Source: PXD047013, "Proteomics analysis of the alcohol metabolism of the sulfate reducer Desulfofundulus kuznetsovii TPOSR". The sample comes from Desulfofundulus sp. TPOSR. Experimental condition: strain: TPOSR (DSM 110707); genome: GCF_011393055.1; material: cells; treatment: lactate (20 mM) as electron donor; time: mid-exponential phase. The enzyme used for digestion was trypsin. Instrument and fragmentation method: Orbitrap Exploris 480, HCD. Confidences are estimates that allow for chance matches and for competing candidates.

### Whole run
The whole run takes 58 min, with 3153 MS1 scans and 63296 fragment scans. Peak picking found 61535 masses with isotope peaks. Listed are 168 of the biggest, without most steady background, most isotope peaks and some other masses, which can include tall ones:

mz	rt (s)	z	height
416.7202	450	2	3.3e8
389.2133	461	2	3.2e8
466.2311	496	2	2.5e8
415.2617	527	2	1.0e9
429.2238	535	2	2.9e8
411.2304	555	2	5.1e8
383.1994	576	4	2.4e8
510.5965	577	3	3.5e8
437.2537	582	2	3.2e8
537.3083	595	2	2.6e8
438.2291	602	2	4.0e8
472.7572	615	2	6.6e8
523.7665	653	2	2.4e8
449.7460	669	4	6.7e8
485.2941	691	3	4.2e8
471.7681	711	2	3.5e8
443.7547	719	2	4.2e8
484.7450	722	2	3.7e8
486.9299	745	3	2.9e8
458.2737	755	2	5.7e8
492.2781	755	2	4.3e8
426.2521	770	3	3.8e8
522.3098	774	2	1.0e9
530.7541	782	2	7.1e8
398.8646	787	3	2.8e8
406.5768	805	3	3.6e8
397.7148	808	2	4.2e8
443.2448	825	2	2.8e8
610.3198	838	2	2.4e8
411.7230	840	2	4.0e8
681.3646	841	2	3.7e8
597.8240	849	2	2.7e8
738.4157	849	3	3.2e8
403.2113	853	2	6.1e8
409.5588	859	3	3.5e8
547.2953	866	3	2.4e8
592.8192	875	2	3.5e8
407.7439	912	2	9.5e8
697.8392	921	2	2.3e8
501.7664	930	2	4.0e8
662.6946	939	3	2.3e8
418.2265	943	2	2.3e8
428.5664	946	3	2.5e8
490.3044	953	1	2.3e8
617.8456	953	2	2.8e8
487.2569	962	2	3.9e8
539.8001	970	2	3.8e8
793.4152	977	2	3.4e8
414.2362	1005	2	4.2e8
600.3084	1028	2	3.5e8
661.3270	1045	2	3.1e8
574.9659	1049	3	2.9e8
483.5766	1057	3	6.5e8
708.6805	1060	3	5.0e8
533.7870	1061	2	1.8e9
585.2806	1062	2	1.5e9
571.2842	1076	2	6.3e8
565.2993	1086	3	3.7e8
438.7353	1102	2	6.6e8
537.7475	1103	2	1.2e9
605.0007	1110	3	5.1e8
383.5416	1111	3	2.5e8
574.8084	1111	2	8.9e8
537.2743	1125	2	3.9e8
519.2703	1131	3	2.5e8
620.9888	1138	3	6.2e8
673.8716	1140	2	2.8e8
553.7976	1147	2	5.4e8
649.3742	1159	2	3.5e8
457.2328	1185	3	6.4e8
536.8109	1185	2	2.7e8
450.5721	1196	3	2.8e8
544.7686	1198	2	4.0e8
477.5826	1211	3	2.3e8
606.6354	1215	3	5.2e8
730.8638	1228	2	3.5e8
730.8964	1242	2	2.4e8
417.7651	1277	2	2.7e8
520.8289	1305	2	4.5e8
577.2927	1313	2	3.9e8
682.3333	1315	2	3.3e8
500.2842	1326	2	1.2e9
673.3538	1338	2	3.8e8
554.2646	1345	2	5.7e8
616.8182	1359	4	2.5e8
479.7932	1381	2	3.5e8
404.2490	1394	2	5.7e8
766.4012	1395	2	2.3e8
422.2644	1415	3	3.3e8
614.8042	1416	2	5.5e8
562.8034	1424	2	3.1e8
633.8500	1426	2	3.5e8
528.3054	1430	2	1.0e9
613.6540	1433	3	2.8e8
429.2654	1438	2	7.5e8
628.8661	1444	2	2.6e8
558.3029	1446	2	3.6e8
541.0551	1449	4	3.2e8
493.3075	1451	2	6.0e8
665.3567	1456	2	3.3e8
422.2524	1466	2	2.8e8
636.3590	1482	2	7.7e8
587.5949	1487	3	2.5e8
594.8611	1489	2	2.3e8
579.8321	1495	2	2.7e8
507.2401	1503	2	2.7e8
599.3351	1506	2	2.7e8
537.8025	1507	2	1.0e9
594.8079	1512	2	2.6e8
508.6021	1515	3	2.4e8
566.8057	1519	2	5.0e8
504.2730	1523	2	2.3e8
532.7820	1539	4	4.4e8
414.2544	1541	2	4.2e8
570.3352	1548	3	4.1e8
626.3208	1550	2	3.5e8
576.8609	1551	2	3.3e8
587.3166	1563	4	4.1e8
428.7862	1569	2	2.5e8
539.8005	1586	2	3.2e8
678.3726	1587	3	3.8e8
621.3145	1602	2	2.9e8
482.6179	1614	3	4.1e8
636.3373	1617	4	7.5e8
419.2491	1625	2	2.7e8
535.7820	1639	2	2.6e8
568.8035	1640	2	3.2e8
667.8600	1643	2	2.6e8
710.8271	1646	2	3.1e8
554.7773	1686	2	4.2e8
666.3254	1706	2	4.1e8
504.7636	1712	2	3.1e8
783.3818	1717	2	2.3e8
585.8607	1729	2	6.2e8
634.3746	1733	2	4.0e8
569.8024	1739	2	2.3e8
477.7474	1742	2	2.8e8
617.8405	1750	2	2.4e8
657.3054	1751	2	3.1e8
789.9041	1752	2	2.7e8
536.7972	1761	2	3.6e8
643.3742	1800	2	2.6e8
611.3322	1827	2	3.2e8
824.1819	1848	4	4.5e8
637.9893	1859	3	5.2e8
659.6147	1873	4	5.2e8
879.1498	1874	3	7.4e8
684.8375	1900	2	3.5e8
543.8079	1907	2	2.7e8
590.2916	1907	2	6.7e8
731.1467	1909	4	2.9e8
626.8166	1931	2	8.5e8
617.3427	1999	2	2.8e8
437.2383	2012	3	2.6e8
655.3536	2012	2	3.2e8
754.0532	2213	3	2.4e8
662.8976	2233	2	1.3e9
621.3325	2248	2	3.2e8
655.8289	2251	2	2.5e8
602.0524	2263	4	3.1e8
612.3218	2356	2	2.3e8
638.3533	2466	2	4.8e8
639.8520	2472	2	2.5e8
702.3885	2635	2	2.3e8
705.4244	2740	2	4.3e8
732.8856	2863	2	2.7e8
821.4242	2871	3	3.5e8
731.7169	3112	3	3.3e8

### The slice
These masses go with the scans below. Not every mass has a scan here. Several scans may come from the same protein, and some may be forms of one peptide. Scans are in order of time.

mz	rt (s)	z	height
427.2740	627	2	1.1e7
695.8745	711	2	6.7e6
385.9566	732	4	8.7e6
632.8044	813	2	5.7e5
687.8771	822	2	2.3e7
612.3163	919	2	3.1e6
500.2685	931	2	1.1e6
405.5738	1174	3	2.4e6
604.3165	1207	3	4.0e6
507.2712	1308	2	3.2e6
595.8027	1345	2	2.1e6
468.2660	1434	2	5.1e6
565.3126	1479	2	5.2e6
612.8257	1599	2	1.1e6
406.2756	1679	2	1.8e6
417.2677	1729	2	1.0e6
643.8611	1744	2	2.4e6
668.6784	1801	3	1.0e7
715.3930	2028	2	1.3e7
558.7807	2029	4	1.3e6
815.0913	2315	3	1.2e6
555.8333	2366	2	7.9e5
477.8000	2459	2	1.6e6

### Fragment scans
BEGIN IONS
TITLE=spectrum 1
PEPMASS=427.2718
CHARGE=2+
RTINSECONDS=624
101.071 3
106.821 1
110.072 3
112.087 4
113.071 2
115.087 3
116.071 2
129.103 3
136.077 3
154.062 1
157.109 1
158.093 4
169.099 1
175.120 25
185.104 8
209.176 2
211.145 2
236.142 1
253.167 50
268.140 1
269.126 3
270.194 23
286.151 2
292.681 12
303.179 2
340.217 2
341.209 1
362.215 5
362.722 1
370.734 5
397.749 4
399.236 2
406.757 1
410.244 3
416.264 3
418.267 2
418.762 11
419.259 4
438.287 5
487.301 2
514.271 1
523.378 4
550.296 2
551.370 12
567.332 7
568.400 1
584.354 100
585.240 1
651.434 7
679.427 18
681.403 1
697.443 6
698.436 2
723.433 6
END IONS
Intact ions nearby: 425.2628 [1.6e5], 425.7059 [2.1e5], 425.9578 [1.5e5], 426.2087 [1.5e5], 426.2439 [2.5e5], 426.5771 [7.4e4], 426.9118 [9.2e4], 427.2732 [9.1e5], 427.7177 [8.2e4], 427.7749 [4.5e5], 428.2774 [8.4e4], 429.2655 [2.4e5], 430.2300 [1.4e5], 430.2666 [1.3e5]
Sequences that fit: {"IRPALQR": "good"}
Source protein: NifU-like domain-containing protein (SAMN02745219_02344, A0A1M6IIW1, Desulfofundulus thermosubterraneus)
Ions assigned:
y5 584.354
b2-NH3 253.167
y1 175.120
b2 270.194
b6 679.427
y5(2+) 292.681
b5 551.370
parent-NH3(2+) 418.762
y5-NH3 567.332
a6 651.434
y6-NH3 723.433
b4 438.287
y6(2+) 370.734
y6-NH3(2+) 362.215
a5 523.378
R-NH3 immonium 112.087
y1-NH3 158.093
int(PALQ) 410.244
Q immonium 101.071
y3 416.264
parent-H2O(2+) 418.267
y4 487.301
y3-NH3 399.236
y2-NH3 286.151
b6(2+) 340.217
y2 303.179
int(PA) 169.099
y1-H2O 157.109

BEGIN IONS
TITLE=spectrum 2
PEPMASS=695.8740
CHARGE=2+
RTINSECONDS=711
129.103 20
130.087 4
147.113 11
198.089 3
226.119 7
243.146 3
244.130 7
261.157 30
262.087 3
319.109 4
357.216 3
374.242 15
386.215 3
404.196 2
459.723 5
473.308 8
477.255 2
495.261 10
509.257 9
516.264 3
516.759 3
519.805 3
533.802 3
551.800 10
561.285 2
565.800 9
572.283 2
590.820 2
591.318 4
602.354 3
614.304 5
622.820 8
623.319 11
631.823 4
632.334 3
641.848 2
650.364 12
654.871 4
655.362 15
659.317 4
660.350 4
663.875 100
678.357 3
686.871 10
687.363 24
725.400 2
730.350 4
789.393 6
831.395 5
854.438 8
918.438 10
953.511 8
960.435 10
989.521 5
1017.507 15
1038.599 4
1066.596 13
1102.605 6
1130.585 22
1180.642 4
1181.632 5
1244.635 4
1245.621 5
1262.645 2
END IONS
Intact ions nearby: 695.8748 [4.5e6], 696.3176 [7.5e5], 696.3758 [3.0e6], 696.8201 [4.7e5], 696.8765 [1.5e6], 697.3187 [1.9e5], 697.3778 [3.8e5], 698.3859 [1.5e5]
Sequences that fit: {"M[Oxidation]REKVEEVLNK": "firm"}
Source protein: NifU-like domain-containing protein (SAMN02745219_02344, A0A1M6IIW1, Desulfofundulus thermosubterraneus)
Ions assigned:
parent-CH4SO(2+) 663.875
y2 261.157
parent-NH3(2+) 687.363
b9 1130.585
y1-H2O 129.103
b8 1017.507
y3 374.242
b9-CH4SO 1066.596
y1 147.113
b10(2+) 13C 623.319
b7 918.438
parent-H2O(2+) 686.871
b8(2+) 509.257
b9(2+) 565.800
b10(2+) 622.820
y4 473.308
b8-CH4SO 953.511
b7-CH4SO 854.438
y2-NH3 244.130
b6 789.393
b7(2+) 459.723
b10-NH3(2+) 614.304
b10-CH4SO 1180.642
b10 1244.635
b5 660.350
y1-NH3 130.087
y5 602.354
y2-H2O 243.146
y3-NH3 357.216
b6-CH4SO 725.400
b4 561.285

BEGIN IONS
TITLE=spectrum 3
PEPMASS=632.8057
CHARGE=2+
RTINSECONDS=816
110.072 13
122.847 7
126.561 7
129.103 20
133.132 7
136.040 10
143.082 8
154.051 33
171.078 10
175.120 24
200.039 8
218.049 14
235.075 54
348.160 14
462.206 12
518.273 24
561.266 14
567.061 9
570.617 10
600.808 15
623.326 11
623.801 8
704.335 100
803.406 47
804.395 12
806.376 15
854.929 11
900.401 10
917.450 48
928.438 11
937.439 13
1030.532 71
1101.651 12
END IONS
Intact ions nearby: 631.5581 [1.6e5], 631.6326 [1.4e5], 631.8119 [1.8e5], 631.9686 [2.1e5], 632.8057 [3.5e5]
Sequences that fit: {"SM[Oxidation]LNVADNTGAR": "firm"}
Source protein: Large ribosomal subunit protein uL14 (rplN, A0A1M6G8W2, Desulfofundulus thermosubterraneus)
Ions assigned:
y7 704.335
y10 1030.532
b2 235.075
y9 917.450
y8 803.406
y1 175.120
y5 518.273
parent-CH4SO(2+) 600.808
b5 561.266
b3 348.160
b4 462.206
b2-CH4SO 171.078
parent-H2O(2+) 623.801

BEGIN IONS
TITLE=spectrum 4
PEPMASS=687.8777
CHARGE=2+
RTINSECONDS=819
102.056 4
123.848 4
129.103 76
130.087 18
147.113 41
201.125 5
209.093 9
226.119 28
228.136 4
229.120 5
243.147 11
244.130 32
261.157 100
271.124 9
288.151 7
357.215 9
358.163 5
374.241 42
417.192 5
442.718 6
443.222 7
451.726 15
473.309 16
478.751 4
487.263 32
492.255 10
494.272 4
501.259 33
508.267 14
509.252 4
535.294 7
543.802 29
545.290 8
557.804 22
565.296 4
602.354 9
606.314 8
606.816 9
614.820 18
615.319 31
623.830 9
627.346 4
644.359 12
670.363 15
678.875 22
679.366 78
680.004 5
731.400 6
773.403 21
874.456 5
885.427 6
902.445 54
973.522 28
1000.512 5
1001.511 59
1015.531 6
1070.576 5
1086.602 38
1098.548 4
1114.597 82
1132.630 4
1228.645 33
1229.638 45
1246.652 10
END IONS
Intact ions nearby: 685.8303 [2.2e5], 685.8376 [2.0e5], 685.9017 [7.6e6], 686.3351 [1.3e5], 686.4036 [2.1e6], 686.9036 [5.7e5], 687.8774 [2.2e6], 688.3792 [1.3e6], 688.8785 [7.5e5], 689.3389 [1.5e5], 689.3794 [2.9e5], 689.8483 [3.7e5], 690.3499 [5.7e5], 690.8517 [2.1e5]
Compared with scan 2, this peptide measures about 15.99 Da lighter. Recurring here: scan 2's y1, y2, y3, y4 and y5. Moved by the same mass, divided by the ion's charge: scan 2's b4 to 545.290, b5 to 644.359, b6 to 773.403, b7 to 902.445, b7(2+) to 451.726.
Sequences that fit: {"MREKVEEVLNK": "firm"}
Source protein: NifU-like domain-containing protein (SAMN02745219_02344, A0A1M6IIW1, Desulfofundulus thermosubterraneus)
Ions assigned:
y2 261.157
b9 1114.597
parent-NH3(2+) 679.366
y1-H2O 129.103
b8 1001.511
b7 902.445
b10 13C 1229.638
y3 374.241
y1 147.113
a9 1086.602
b10 1228.645
b8(2+) 501.259
y2-NH3 244.130
a8 973.522
parent-H2O(2+) 678.875
b9(2+) 557.804
b6 773.403
y1-NH3 130.087
b10(2+) 614.820
y4 473.309
b7(2+) 451.726
b5 644.359
y2-H2O 243.147
b8-H2O(2+) 492.255
b2-NH3 271.124
y3-NH3 357.215
y5 602.354
b10-NH3(2+) 13C 606.816
b4 545.290
b10-NH3(2+) 606.314
b2 288.151
y9-H2O(2+) 535.294
b7-H2O(2+) 442.718
y6 731.400
b7-NH3 885.427
int(VEE) 358.163
b3 417.192
y9-NH3 1070.576
int(VE-CO) 201.125
int(VE) 229.120
int(LN) 228.136
E immonium 102.056

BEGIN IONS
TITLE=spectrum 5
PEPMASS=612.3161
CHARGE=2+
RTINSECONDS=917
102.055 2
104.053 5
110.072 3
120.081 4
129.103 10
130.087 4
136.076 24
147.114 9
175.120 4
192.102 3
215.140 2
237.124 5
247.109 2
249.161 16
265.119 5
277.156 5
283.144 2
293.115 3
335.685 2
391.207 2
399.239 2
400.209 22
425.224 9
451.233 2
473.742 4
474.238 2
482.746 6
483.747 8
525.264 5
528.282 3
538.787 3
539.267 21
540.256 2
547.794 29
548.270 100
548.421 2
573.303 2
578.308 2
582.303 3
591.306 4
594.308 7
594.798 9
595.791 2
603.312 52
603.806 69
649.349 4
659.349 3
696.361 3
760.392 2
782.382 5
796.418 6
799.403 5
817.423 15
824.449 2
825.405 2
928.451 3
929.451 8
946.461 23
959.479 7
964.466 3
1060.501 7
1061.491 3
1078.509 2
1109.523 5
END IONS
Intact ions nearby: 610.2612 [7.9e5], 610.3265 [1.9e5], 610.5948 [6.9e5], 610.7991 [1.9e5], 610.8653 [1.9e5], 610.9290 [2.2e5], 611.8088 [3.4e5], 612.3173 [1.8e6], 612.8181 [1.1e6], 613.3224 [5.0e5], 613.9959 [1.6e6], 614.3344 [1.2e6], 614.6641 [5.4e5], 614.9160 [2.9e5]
Sequences that fit: not identified

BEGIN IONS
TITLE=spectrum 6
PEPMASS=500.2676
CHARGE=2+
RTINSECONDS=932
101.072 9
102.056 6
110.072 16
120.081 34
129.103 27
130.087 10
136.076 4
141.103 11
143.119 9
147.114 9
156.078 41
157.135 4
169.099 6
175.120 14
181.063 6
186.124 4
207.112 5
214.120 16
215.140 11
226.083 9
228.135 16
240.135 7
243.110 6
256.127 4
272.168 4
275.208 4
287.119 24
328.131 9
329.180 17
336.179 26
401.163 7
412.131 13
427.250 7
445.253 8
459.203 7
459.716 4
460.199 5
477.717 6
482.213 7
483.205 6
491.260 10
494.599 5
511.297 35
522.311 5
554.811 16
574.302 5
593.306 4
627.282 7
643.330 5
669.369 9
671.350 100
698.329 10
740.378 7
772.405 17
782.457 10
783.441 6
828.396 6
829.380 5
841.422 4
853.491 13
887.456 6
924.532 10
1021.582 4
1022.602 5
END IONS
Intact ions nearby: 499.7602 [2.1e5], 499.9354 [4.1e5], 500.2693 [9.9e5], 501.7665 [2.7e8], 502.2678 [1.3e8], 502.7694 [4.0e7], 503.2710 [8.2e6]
Sequences that fit: {"GGLTPENVGR": "firm"}
Source protein: N-(5'-phosphoribosyl)anthranilate isomerase (trpF, A0A1M6HGQ9, Desulfofundulus thermosubterraneus)
Ions assigned:
y6 671.350
y6(2+) 336.179
b4 329.180
y7 772.405
b3 228.135
y1 175.120
parent-H2O(2+) 491.260
y4 445.253
E immonium 102.056
y5 574.302

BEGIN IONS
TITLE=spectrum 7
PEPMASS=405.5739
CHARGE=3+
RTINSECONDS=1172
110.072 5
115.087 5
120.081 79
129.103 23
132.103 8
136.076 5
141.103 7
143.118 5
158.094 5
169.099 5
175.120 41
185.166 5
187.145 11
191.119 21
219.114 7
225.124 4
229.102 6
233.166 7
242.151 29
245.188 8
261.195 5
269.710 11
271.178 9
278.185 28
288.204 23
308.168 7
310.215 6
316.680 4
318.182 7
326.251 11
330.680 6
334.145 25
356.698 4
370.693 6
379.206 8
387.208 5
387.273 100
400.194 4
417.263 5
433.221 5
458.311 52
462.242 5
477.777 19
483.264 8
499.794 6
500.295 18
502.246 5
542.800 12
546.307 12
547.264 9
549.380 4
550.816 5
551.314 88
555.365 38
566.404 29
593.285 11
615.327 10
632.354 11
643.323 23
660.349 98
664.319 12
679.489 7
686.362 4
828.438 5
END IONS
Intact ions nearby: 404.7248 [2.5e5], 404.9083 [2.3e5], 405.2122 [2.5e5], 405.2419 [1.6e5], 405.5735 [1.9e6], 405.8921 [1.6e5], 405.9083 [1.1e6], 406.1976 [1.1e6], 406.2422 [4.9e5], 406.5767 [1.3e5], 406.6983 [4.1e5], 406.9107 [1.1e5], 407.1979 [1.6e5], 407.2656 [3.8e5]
Sequences that fit: {"LFRENPAVLR": "firm"}
Source protein: ATP-dependent DNA helicase (SAMN02745219_02421, A0A1M6IUB1, Desulfofundulus thermosubterraneus)
Ions assigned:
y3 387.273
b5 660.349
y9(2+) 551.314
F immonium 120.081
y4 458.311
y1 175.120
y5 555.365
y5(2+) 278.185
b5-NH3 643.323
y2 288.204
y8(2+) 477.777
y9-NH3(2+) 542.800
b4 546.307
a5 632.354
int(FREN) 547.264
y2-NH3 271.178
b6(2+) 379.206
a2 233.166
int(PA-CO) 141.103
b6-NH3(2+) 370.693
b5(2+) 330.680
b7 828.438
int(FRE) 433.221
b3 417.263
y1-NH3 158.094
int(PA) 169.099
int(REN) 400.194

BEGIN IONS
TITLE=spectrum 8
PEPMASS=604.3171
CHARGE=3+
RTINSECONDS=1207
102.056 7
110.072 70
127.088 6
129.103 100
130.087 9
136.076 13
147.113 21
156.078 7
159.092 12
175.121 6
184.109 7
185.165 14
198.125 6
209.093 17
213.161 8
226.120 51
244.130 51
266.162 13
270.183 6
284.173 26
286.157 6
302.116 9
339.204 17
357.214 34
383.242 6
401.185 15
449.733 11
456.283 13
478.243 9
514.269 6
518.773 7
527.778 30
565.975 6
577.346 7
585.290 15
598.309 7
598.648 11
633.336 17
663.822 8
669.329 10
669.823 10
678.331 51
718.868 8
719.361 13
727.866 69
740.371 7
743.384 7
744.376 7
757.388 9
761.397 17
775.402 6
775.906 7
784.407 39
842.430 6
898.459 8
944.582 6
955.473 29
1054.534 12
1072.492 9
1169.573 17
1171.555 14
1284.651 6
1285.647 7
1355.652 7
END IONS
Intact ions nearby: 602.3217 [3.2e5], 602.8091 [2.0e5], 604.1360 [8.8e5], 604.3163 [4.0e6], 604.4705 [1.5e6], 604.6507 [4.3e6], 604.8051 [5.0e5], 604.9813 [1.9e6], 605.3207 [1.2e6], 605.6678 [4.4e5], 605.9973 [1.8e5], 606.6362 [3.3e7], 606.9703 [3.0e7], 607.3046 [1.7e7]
Sequences that fit: {"DKIVWDVGHQSYVHK": "firm"}
Source protein: 1-deoxy-D-xylulose-5-phosphate synthase (dxs, A0A1M6I6A2, Desulfofundulus thermosubterraneus)
Ions assigned:
y1-H2O 129.103
H immonium 110.072
y12(2+) 727.866
y11(2+) 678.331
b2 244.130
b2-H2O 226.120
y13(2+) 784.407
b3 357.214
y9(2+) 527.778
y8 955.473
y2 284.173
y1 147.113
b3-H2O 339.204
y6 761.397
y10 1169.573
y5 633.336
y10(2+) 585.290
int(VWD) 401.185
int(IV-CO) 185.165
y2-H2O 266.162
Y immonium 136.076
b4 456.283
W immonium 159.092
parent-H2O(3+) 13C 598.648
y7(2+) 449.733
y11-NH3(2+) 669.823
y11-H2O(2+) 669.329
y1-NH3 130.087
b6 757.388
y8(2+) 478.243
int(WD) 302.116
y7 898.459
int(IV) 213.161
y13-H2O(2+) 13C 775.906
y6-NH3 744.376
parent-H2O(3+) 598.309
y11 1355.652
y6-H2O 743.384
b6-NH3 740.371
y9-H2O(2+) 518.773
y13-H2O(2+) 775.402
int(VW) 286.157
y14(3+) 565.975
int(IVWD) 514.269
y3 383.242

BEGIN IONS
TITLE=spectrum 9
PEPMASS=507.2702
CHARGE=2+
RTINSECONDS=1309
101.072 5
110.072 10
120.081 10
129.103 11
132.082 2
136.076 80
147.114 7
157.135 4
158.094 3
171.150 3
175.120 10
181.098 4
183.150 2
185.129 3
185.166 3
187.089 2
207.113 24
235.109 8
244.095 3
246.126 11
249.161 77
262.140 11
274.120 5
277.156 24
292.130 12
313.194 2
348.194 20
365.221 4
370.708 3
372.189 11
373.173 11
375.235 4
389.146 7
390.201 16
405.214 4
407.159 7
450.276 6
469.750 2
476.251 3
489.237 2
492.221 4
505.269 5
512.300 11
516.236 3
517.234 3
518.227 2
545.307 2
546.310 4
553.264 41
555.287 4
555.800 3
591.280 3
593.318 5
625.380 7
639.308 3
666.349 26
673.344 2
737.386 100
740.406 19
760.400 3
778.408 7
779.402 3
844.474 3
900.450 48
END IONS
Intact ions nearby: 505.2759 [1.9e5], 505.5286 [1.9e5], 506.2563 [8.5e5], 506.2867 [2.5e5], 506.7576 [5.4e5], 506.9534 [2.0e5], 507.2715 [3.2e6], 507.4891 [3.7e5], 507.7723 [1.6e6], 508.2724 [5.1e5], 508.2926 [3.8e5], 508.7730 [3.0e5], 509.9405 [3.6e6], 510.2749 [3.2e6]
Sequences that fit: {"IYALYQDK": "firm"}
Source protein: ATP-dependent DNA helicase (SAMN02745219_02421, A0A1M6IUB1, Desulfofundulus thermosubterraneus)
Ions assigned:
y6 737.386
Y immonium 136.076
a2 249.161
y7 900.450
y4 553.264
y5 666.349
int(YA-CO) 207.113
b2 277.156
b3 348.194
y3 390.201
int(YQ) 292.130
y3-NH3 373.173
y2 262.140
y1-H2O 129.103
y3-H2O 372.189
int(YA) 235.109
int(YQD) 407.159
y1 147.114
Q immonium 101.072
int(AL-CO) 157.135
int(LYQ) 405.214
int(AL) 185.129
int(QD) 244.095
int(ALYQ) 476.251
Looks chimeric with: SWDLHVTR (2+), giving y1 175.120, b2 274.120, y3 375.235, b3 389.146, y4 512.300, y5 625.380, y6 740.406

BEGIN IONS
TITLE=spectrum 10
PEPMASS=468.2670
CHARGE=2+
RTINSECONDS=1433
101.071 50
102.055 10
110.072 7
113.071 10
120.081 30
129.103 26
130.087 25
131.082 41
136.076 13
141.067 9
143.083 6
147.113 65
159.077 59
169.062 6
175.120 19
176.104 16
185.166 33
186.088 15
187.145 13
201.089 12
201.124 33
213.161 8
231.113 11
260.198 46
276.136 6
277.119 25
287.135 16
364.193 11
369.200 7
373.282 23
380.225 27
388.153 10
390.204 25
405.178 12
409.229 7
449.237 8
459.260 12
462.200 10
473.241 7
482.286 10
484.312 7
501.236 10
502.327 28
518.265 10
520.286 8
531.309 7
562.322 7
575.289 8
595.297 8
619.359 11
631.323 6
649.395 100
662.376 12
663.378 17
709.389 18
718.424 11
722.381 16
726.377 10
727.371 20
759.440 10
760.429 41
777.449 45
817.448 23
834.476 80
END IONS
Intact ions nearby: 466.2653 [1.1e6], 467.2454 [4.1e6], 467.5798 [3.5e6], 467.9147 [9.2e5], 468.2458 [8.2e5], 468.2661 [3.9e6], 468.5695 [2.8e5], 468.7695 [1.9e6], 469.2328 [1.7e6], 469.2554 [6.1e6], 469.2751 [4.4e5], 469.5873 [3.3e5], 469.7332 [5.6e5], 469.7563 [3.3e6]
Sequences that fit: {"TGQFEIIK": "firm"}
Source protein: L-lactate permease (SAMN02745219_00334, A0A1M6B7A5, Desulfofundulus thermosubterraneus)
Ions assigned:
y5 649.395
y7 834.476
y1 147.113
b2 159.077
Q immonium 101.071
y2 260.198
y6 777.449
a2 131.082
y6-NH3 760.429
F immonium 120.081
y4 502.327
y6-H2O(2+) 380.225
y1-H2O 129.103
y1-NH3 130.087
int(FEI) 390.204
int(FE) 277.119
y7-NH3 817.448
y3 373.282
b3 287.135
int(GQ) 186.088
parent-H2O(2+) 459.260
int(QFE) 405.178
int(GQFE) 462.200
int(QFEI) 518.265
y6-H2O 759.440
E immonium 102.055
b2-H2O 141.067
y7-NH3(2+) 409.229
y4-H2O 484.312
int(QF) 276.136

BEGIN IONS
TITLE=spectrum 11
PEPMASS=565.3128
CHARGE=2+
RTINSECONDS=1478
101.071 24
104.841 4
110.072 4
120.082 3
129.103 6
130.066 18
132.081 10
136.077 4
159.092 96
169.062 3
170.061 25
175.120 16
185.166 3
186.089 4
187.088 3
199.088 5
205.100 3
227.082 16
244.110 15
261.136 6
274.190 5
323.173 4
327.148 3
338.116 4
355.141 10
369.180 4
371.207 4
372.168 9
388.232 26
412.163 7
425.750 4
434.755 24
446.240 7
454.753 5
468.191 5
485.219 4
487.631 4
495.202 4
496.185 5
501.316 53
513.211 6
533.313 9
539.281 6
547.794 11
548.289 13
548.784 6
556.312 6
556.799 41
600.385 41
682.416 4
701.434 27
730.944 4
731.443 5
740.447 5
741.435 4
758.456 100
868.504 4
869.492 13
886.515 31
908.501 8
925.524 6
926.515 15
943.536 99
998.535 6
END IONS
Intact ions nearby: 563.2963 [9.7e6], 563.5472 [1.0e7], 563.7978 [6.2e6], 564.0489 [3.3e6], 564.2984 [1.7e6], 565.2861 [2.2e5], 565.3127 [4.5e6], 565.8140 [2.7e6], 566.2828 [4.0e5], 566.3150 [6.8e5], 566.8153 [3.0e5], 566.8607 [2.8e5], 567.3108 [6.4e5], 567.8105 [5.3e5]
Sequences that fit: {"WGQGTVINVR": "firm"}
Source protein: ATP-dependent DNA helicase (SAMN02745219_02421, A0A1M6IUB1, Desulfofundulus thermosubterraneus)
Ions assigned:
y7 758.456
y9 943.536
W immonium 159.092
y4 501.316
parent-NH3(2+) 556.799
y5 600.385
y8 886.515
y6 701.434
y3 388.232
y8-H2O(2+) 434.755
Q immonium 101.071
y1 175.120
y9-NH3 926.515
b2 244.110
y8-NH3 869.492
b3-NH3 355.141
b3 372.168
b4-NH3 412.163
y9-H2O 925.524
parent-H2O(2+) 556.312
b5-NH3 513.211
y2 274.190
y7-H2O 740.447
int(GQ) 186.089
y7-NH3 741.435
y8-H2O 868.504
y3-NH3 371.207

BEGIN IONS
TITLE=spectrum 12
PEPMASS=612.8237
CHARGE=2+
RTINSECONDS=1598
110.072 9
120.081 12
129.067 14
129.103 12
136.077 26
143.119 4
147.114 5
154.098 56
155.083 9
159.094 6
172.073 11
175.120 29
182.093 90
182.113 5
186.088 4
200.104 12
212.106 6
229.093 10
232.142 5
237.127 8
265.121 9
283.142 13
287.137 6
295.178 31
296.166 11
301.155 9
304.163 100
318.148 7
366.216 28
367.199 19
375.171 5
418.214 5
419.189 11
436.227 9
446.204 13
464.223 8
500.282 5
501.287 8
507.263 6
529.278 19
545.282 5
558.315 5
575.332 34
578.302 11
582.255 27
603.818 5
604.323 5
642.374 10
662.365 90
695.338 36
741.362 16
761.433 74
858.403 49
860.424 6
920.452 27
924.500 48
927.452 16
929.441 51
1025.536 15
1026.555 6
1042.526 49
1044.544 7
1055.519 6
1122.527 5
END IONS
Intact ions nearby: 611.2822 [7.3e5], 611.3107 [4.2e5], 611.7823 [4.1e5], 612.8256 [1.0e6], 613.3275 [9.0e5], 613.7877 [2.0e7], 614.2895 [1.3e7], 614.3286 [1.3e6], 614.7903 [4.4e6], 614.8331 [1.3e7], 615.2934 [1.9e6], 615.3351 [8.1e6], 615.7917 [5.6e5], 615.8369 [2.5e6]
Sequences that fit: {"AGATYVSPFVGR": "firm"}
Source protein: Probable transaldolase (tal, A0A1M6KCQ2, Desulfofundulus thermosubterraneus)
Ions assigned:
y6 662.365
b3-H2O 182.093
y7 761.433
y8 924.500
y5 575.332
y1 175.120
Y immonium 136.077
y9 1025.536
b2 129.067
b5-H2O 446.204
b4-H2O 283.142
b3 200.104
F immonium 120.081
b4 301.155
parent-H2O(2+) 13C 604.323
y2 232.142
parent-H2O(2+) 603.818

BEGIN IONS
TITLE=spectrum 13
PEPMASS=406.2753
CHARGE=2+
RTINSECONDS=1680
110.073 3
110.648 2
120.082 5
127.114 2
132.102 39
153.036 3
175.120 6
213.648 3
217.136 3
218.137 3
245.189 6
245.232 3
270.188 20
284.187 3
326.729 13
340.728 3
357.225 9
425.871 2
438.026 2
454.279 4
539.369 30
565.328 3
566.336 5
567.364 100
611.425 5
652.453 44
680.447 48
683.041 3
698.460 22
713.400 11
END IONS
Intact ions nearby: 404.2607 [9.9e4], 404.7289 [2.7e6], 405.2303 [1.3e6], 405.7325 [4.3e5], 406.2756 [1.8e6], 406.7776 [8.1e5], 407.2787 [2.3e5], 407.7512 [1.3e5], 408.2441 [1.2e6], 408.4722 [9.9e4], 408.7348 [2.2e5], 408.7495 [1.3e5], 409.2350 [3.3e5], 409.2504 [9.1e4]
Sequences that fit: {"LSRPLIL": "firm"}
Source protein: N-(5'-phosphoribosyl)anthranilate isomerase (trpF, A0A1M6HGQ9, Desulfofundulus thermosubterraneus)
Ions assigned:
b5 567.364
b6 680.447
a6 652.453
y1 132.102
a5 539.369
y6 698.460
b3 357.225
y2 245.189
y5 611.425
b4 454.279
b5(2+) 284.187
b6(2+) 340.728

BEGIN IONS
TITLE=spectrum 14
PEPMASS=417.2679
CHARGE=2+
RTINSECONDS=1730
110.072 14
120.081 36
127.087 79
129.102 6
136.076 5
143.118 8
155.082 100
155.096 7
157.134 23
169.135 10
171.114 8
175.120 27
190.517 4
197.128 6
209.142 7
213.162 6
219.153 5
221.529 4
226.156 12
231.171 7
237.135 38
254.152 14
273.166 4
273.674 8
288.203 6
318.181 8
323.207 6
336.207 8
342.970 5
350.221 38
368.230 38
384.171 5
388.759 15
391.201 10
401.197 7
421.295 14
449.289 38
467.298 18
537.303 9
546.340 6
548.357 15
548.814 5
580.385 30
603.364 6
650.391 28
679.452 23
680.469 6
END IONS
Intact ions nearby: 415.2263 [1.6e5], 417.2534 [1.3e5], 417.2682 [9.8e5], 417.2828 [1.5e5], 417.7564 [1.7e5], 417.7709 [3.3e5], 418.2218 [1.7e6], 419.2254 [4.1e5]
Sequences that fit: {"GPVLVHVL": "firm"}
Source protein: 1-deoxy-D-xylulose-5-phosphate synthase (dxs, A0A1M6I6A2, Desulfofundulus thermosubterraneus)
Ions assigned:
b2 155.082
a2 127.087
y3 368.230
y4-H2O 449.289
y3-H2O 350.221
int(VH) 237.135
y5 580.385
y6 679.452
y4 467.298
y7(2+) 388.759
b3 254.152
H immonium 110.072
a3 226.156
int(PV-CO) 169.135
int(VHV) 336.207
int(VH-CO) 209.142
y2 231.171
b6 603.364
int(PV) 197.128
y2-H2O 213.162
int(PVLVH) 546.340

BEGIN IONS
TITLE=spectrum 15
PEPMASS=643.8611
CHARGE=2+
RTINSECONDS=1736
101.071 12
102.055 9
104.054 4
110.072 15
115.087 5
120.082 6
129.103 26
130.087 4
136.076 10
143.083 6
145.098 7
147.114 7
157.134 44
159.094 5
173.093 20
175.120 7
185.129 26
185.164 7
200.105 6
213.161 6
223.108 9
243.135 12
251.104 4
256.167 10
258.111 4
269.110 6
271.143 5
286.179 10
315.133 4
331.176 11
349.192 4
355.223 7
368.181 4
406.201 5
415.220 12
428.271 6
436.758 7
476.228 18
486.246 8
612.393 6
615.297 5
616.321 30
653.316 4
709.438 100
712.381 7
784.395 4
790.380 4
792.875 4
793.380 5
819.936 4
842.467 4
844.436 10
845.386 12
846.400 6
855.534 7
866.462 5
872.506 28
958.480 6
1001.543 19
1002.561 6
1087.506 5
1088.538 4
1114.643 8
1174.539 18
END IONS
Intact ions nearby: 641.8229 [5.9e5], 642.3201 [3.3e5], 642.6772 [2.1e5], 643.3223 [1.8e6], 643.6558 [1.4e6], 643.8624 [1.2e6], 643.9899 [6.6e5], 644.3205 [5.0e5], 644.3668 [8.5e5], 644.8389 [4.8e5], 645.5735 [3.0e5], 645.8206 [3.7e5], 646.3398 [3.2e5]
Sequences that fit: {"TALEYPGPAVLR": "firm"}
Source protein: 1-deoxy-D-xylulose-5-phosphate synthase (dxs, A0A1M6I6A2, Desulfofundulus thermosubterraneus)
Ions assigned:
y7 709.438
y8 872.506
b2 173.093
y9 1001.543
b4 415.220
Y immonium 136.076
b3 286.179
E immonium 102.055
y10 1114.643
y7(2+) 355.223
a2 145.098
y1 175.120
y8(2+) 436.758
y6 612.393
int(LEY) 406.201

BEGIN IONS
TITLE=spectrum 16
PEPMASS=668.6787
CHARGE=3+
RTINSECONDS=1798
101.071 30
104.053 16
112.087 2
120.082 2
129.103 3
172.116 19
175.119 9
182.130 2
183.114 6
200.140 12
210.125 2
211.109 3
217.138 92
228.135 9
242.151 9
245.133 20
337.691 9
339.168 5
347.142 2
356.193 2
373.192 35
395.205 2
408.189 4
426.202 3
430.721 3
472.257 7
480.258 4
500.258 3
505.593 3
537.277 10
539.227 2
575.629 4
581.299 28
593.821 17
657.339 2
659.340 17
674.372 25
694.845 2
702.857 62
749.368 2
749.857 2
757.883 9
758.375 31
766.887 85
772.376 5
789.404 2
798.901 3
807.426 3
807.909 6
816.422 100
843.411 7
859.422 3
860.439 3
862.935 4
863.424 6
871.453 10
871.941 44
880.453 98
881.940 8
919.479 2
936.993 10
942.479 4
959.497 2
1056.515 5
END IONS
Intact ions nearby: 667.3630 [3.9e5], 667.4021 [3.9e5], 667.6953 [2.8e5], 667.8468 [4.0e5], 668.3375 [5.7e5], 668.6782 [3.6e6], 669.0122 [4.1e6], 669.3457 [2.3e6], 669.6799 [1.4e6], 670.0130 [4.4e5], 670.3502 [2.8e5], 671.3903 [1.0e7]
Sequences that fit: {"MIQVQSMLNVADNTGARR": "firm"}
Source protein: Large ribosomal subunit protein uL14 (rplN, A0A1M6G8W2, Desulfofundulus thermosubterraneus)
Ions assigned:
y15(2+) 816.422
y16(2+) 880.453
a2 217.138
y14(2+) 766.887
y13(2+) 702.857
y16-NH3(2+) 871.941
b3 373.192
y14-NH3(2+) 758.375
Q immonium 101.071
y6 674.372
b2 245.133
y11(2+) 593.821
y12(2+) 659.340
M immonium 104.053
int(QV-CO) 200.140
y16-H2O(2+) 871.453
y10(2+) 537.277
y17(2+) 936.993
int(IQ) 242.151
y6(2+) 337.691
y1 175.119
int(QV) 228.135
y14-H2O(2+) 757.883
y8-NH3 843.411
b4 472.257
y15-NH3(2+) 807.909
y7-NH3 772.376
y10-NH3 1056.515
y9-NH3 942.479
y9(2+) 480.258
y8 860.439
y8(2+) 430.721
y6-NH3 657.339
y9 959.497
int(QVQ) 356.193
y7 789.404
int(QSM) 347.142
R-NH3 immonium 112.087
y7(2+) 395.205

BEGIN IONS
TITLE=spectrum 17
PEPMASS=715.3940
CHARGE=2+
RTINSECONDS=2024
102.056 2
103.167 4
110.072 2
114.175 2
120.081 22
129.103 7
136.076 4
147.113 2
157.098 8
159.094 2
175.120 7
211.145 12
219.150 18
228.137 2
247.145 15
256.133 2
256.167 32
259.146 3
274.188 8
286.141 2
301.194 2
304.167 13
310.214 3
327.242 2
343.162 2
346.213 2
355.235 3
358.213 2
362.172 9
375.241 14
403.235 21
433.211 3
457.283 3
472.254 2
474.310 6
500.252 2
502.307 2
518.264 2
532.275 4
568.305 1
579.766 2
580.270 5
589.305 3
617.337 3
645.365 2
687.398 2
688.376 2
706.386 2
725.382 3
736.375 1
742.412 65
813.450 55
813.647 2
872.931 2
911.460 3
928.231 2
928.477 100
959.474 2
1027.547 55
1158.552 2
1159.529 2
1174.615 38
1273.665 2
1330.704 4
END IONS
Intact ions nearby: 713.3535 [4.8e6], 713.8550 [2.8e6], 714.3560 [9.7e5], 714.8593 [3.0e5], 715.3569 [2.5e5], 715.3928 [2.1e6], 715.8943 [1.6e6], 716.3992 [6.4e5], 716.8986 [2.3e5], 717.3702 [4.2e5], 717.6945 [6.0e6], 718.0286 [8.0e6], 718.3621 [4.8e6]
Sequences that fit: {"VGVFVDAPLEEVR": "firm"}
Source protein: N-(5'-phosphoribosyl)anthranilate isomerase (trpF, A0A1M6HGQ9, Desulfofundulus thermosubterraneus)
Ions assigned:
y8 928.477
y6 742.412
y7 813.450
b10 1027.547
y10 1174.615
b3 256.167
F immonium 120.081
b4 403.235
int(VF-CO) 219.150
int(VF) 247.145
a4 375.241
int(GVF) 304.167
int(PL) 211.145
int(FVD) 362.172
b2 157.098
y2 274.188
a2 129.103
y1 175.120
a5 474.310
y12 1330.704
y4 532.275
int(FVDA) 433.211
y6-NH3 725.382
b6 617.337
parent-H2O(2+) 706.386
y5 645.365
int(VDA) 286.141
int(VFV) 346.213
b7 688.376
E immonium 102.056
b5 502.307

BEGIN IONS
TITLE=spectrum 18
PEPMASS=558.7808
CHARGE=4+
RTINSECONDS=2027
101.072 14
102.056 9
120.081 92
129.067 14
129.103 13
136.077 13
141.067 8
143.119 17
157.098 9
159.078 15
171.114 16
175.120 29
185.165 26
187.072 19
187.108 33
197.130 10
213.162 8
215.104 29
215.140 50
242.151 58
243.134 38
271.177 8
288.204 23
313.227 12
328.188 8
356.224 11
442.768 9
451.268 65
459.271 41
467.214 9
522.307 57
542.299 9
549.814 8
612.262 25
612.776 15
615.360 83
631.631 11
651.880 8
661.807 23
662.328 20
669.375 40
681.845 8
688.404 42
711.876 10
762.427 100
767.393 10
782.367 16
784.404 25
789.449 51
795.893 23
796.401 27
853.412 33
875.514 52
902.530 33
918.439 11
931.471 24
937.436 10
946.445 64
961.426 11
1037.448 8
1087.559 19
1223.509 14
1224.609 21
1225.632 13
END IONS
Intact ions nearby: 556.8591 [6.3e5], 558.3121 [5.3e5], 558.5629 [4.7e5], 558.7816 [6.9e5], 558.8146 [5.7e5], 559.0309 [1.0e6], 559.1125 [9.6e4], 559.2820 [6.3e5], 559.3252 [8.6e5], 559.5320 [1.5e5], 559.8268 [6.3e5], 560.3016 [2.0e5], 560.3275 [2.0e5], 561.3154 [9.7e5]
Sequences that fit: {"AGLVGEDGATHHGVFDFAYLR": "firm"}
Source protein: 1-deoxy-D-xylulose-5-phosphate synthase (dxs, A0A1M6I6A2, Desulfofundulus thermosubterraneus)
Ions assigned:
F immonium 120.081
y3 451.268
y17(2+) 946.445
b3 242.151
y4 522.307
y5 669.375
y15(2+) 853.412
y1 175.120
y14(2+) 13C 796.401
int(LV-CO) 185.165
y6 784.404
y7 931.471
y2 288.204
y14(2+) 795.893
y10 1224.609
int(GE) 187.072
y9 1087.559
int(GL-CO) 143.119
b16(2+) 782.367
int(GL) 171.114
int(GE-CO) 159.078
a2 101.072
b2 129.067
Y immonium 136.077
int(VG-CO) 129.103
y13(2+) 767.393
y17-H2O(2+) 937.436
int(VG) 157.098
E immonium 102.056
y2-NH3 271.177
int(LV) 213.162
Looks chimeric with: EIIFGVGGGIR (2+), giving b2 243.134, y5 459.271, y7 615.360, y8 762.427, y9 875.514

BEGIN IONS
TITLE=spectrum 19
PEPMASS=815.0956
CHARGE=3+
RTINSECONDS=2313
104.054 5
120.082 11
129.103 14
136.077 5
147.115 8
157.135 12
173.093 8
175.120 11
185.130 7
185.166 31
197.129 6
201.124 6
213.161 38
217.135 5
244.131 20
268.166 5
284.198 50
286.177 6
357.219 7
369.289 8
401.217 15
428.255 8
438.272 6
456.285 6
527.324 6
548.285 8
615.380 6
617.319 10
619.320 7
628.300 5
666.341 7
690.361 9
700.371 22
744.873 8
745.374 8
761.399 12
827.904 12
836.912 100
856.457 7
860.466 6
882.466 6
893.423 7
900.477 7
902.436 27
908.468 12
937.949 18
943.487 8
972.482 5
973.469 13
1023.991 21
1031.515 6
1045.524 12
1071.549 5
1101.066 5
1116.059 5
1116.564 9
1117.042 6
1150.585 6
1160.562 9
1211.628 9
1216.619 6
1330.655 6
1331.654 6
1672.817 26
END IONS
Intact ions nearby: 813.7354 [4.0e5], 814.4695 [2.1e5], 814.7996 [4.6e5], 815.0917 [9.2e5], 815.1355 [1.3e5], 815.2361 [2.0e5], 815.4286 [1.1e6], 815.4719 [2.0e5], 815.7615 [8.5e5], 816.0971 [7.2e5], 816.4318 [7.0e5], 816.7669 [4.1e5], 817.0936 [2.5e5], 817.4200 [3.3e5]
Sequences that fit: {"IVAITAAMPSGTGLDHFAAAFPER": "good"}
Source protein: 1-deoxy-D-xylulose-5-phosphate synthase (dxs, A0A1M6I6A2, Desulfofundulus thermosubterraneus)
Ions assigned:
y16(2+) 836.912
b3 284.198
b2 213.161
a2 185.166
y17(2+) 902.436
y16 1672.817
y20(2+) 1023.991
int(TAA) 244.131
y18(2+) 937.949
y3 401.217
y19(2+) 973.469
y9 1045.524
y7 761.399
y16-H2O(2+) 827.904
int(AI-CO) 157.135
y8 908.468
F immonium 120.082
y1 175.120
y22(2+) 13C 1116.564
y10 1160.562
y6 690.361
y14(2+) 13C 745.374
y4 548.285
y14(2+) 744.873
int(TA) 173.093
int(AI) 185.130
y17-H2O(2+) 893.423
y5 619.320
int(AIT) 286.177
y12 13C 1331.654
y12 1330.655
y22(2+) 1116.059
M immonium 104.054
int(AIT-H2O) 268.166

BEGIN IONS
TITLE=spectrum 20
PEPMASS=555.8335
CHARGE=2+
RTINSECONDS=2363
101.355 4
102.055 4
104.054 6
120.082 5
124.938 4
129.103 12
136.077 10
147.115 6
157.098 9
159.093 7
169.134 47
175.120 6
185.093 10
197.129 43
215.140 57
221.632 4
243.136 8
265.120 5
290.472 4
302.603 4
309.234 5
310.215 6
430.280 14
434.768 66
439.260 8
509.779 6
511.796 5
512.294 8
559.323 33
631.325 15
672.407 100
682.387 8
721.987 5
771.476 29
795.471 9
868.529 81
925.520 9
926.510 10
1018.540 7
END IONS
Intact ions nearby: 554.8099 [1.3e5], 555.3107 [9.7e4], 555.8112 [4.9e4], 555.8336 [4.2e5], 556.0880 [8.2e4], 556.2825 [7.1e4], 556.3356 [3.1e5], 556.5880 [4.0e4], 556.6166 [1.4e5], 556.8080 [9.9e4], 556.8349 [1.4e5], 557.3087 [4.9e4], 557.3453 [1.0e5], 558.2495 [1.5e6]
Sequences that fit: {"EIPVLEALAR": "firm"}
Source protein: ATP-dependent DNA helicase (SAMN02745219_02421, A0A1M6IUB1, Desulfofundulus thermosubterraneus)
Ions assigned:
y6 672.407
y8 868.529
y8(2+) 434.768
a2 215.140
int(PV-CO) 169.134
int(PV) 197.129
y5 559.323
y7 771.476
y4 430.280
b2 243.136
b4 439.260
int(IPV) 310.215
y1 175.120
a1 102.055

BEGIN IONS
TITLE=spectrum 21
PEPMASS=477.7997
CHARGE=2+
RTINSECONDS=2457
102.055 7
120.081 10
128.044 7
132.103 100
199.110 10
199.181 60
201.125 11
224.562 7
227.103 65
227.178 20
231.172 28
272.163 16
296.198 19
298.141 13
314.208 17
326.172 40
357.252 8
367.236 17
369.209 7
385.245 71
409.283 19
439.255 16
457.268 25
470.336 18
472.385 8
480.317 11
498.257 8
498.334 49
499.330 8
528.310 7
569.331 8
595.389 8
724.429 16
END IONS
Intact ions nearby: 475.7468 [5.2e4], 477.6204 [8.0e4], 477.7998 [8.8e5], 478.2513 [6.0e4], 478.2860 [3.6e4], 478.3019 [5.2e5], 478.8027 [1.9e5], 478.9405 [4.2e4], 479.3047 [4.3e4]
Sequences that fit: {"IISLAPEVI": "firm"}
Source protein: Large ribosomal subunit protein uL14 (rplN, A0A1M6G8W2, Desulfofundulus thermosubterraneus)
Ions assigned:
y1 132.103
int(ISLA) 385.245
int(PE) 227.103
a2 199.181
b5 498.334
int(PEV) 326.172
y2 231.172
y4 457.268
b2 227.178
b3-H2O 296.198
b4-H2O 409.283
a5 470.336
b3 314.208
y4-H2O 439.255
b7 724.429
int(SLA) 272.163
int(APE) 298.141
b5-H2O 480.317
int(IS) 201.125
int(PE-CO) 199.110
b6 595.389
E immonium 102.055
y5 528.310

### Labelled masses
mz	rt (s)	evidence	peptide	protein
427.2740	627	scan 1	IRPALQR	NifU-like domain-containing protein (A0A1M6IIW1)
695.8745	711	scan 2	M[Oxidation]REKVEEVLNK	NifU-like domain-containing protein (A0A1M6IIW1)
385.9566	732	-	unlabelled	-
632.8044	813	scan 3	SM[Oxidation]LNVADNTGAR	rplN
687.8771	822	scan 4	MREKVEEVLNK	NifU-like domain-containing protein (A0A1M6IIW1)
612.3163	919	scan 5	unlabelled	-
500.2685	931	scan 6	GGLTPENVGR	trpF
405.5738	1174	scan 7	LFRENPAVLR	ATP-dependent DNA helicase (A0A1M6IUB1)
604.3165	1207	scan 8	DKIVWDVGHQSYVHK	dxs
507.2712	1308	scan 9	IYALYQDK	ATP-dependent DNA helicase (A0A1M6IUB1)
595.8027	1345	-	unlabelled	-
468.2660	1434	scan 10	TGQFEIIK	L-lactate permease (A0A1M6B7A5)
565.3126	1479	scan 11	WGQGTVINVR	ATP-dependent DNA helicase (A0A1M6IUB1)
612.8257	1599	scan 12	AGATYVSPFVGR	tal
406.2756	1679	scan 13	LSRPLIL	trpF
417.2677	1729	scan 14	GPVLVHVL	dxs
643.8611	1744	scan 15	TALEYPGPAVLR	dxs
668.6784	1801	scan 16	MIQVQSMLNVADNTGARR	rplN
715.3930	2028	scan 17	VGVFVDAPLEEVR	trpF
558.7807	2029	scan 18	AGLVGEDGATHHGVFDFAYLR	dxs
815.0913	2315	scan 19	IVAITAAMPSGTGLDHFAAAFPER	dxs
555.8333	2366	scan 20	EIPVLEALAR	ATP-dependent DNA helicase (A0A1M6IUB1)
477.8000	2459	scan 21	IISLAPEVI	rplN

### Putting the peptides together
- Scans 1, 2 and 4: 2 peptides of NifU-like domain-containing protein (SAMN02745219_02344, A0A1M6IIW1, Desulfofundulus thermosubterraneus). These scans cover residues 1-18 of its 44 residues.
- Scans 3, 16 and 21: 3 peptides of Large ribosomal subunit protein uL14 (rplN, A0A1M6G8W2, Desulfofundulus thermosubterraneus). These scans cover residues 1-18 and 114-122 of its 122 residues.
- Scans 6, 13 and 17: 3 peptides of N-(5'-phosphoribosyl)anthranilate isomerase (trpF, A0A1M6HGQ9, Desulfofundulus thermosubterraneus). These scans cover residues 56-68, 147-153 and 155-164 of its 204 residues.
- Scans 7, 9, 11 and 20: 4 peptides of ATP-dependent DNA helicase (SAMN02745219_02421, A0A1M6IUB1, Desulfofundulus thermosubterraneus). These scans cover residues 170-177, 196-205, 431-440 and 695-704 of its 734 residues.
- Scans 8, 14, 15, 18 and 19: 5 peptides of 1-deoxy-D-xylulose-5-phosphate synthase (dxs, A0A1M6I6A2, Desulfofundulus thermosubterraneus). These scans cover residues 66-80, 272-279, 337-360, 419-439 and 461-472 of its 639 residues.